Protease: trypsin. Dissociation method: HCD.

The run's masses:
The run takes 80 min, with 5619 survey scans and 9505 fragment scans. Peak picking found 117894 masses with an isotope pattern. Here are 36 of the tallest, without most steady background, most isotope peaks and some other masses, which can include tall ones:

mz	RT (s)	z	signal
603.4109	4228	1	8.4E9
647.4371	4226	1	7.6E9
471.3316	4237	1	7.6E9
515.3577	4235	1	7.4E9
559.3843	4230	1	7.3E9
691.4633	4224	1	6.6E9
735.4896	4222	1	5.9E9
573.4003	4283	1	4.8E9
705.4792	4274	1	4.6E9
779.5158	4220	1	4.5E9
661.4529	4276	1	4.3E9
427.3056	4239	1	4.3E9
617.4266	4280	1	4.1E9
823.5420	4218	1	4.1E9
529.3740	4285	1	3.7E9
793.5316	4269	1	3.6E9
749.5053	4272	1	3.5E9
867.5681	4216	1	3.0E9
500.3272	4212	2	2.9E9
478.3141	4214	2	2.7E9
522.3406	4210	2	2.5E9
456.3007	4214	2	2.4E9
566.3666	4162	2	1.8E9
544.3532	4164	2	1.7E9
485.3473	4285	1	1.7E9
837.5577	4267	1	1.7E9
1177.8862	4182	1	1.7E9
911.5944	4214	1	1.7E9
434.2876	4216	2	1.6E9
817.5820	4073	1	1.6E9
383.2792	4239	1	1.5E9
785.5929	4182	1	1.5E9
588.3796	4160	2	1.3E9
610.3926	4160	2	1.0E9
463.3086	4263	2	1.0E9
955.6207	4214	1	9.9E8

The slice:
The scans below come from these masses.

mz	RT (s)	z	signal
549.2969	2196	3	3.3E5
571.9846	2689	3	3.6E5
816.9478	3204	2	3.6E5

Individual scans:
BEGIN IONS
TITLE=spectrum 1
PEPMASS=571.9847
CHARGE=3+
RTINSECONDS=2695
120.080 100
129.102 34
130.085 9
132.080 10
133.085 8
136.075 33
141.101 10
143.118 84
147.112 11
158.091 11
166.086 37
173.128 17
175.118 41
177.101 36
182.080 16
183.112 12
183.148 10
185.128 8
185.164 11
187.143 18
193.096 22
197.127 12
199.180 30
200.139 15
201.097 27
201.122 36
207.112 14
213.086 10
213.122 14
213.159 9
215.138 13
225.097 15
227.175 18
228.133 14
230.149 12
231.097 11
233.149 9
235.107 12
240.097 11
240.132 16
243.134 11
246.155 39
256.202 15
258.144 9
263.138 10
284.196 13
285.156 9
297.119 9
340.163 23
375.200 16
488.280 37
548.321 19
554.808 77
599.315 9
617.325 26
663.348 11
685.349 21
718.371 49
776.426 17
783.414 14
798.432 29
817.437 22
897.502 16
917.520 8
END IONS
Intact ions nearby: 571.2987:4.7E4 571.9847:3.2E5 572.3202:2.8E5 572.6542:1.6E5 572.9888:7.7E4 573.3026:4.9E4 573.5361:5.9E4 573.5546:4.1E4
Proposed sequence: KQE(+57.02)LELVVTELEAR (confidence 35%) / KQELE(+57.02)LVVTELEAR (confidence 35%) / other (confidence 30%)
Annotation, taking the likeliest candidate: [(175.118, "y1"), (246.155, "y2"), (375.200, "y3"), (488.280, "y4"), (617.325, "y5"), (718.371, "y6"), (817.437, "y7"), (685.349, "b5"), (798.432, "b6"), (897.502, "b7"), (158.091, "y1-NH3"), (599.315, "y5-H2O"), (240.132, "b2-NH3"), (120.080, "b2-H2O++")]

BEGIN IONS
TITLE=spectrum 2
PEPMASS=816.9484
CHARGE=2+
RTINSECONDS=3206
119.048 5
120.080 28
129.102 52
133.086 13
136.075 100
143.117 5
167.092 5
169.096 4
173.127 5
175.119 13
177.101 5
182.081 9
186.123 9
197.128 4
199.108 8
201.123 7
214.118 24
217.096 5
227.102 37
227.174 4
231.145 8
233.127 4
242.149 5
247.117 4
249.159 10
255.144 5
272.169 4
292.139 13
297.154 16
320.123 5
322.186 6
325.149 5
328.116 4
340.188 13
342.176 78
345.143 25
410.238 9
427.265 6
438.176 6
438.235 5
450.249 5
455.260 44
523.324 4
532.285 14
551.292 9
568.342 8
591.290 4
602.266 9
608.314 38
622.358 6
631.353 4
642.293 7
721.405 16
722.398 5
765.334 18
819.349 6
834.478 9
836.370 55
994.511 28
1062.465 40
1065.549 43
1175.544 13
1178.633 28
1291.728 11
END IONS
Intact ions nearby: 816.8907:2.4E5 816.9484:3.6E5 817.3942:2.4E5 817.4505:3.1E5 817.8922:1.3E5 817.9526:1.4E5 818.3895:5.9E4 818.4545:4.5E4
Proposed sequence: (+57.02)-VGQLLAC(+57.02)LIGTQFR (confidence 65%) / other (confidence 35%)
Annotation: [(175.119, "y1"), (322.186, "y2"), (450.249, "y3"), (551.292, "y4"), (608.314, "y5"), (721.405, "y6"), (834.478, "y7"), (994.511, "y8"), (1065.549, "y9"), (1178.633, "y10"), (1291.728, "y11"), (214.118, "b2"), (342.176, "b3"), (455.260, "b4"), (568.342, "b5"), (591.290, "y5-NH3"), (325.149, "b3-NH3"), (438.235, "b4-NH3"), (622.358, "b6-NH3"), (129.102, "a1"), (186.123, "a2"), (427.265, "a4"), (227.174, "int. LL"), (242.149, "int. QL"), (120.080, "F immonium")]

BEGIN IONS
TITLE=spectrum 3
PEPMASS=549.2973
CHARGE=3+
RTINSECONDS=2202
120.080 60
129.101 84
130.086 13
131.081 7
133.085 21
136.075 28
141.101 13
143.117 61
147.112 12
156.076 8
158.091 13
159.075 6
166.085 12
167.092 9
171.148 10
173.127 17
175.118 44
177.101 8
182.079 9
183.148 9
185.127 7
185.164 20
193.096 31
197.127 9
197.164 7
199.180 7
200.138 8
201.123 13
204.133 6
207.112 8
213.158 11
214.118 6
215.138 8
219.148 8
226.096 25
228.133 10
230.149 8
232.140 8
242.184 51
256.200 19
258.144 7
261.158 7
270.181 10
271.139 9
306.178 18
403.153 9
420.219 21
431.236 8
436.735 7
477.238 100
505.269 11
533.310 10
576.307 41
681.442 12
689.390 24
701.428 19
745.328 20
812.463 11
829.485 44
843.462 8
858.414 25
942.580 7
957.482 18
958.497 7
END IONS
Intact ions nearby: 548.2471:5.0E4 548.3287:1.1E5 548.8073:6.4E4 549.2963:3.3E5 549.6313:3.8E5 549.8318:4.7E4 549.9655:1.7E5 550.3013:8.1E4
Proposed sequence: KSDIDE(+57.02)IVLVGGSTR (confidence 30%) / KSDID(+57.02)EIVLVGGSTR (confidence 20%) / KSD(+57.02)IDEIVLVGGSTR (confidence 20%) / other (confidence 30%)
Annotation, taking the likeliest candidate: [(175.118, "y1"), (420.219, "y4"), (477.238, "y5"), (576.307, "y6"), (689.390, "y7"), (166.085, "b3++"), (745.328, "b6"), (858.414, "b7"), (957.482, "b8"), (158.091, "y1-NH3"), (214.118, "int. VGG"), (270.181, "int. LVG")]

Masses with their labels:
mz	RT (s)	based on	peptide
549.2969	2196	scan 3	KSDIDE(+57.02)IVLVGGSTR (only a guess)
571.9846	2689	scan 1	KQE(+57.02)LELVVTELEAR (only a guess)
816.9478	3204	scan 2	(+57.02)-VGQLLAC(+57.02)LIGTQFR (uncertain)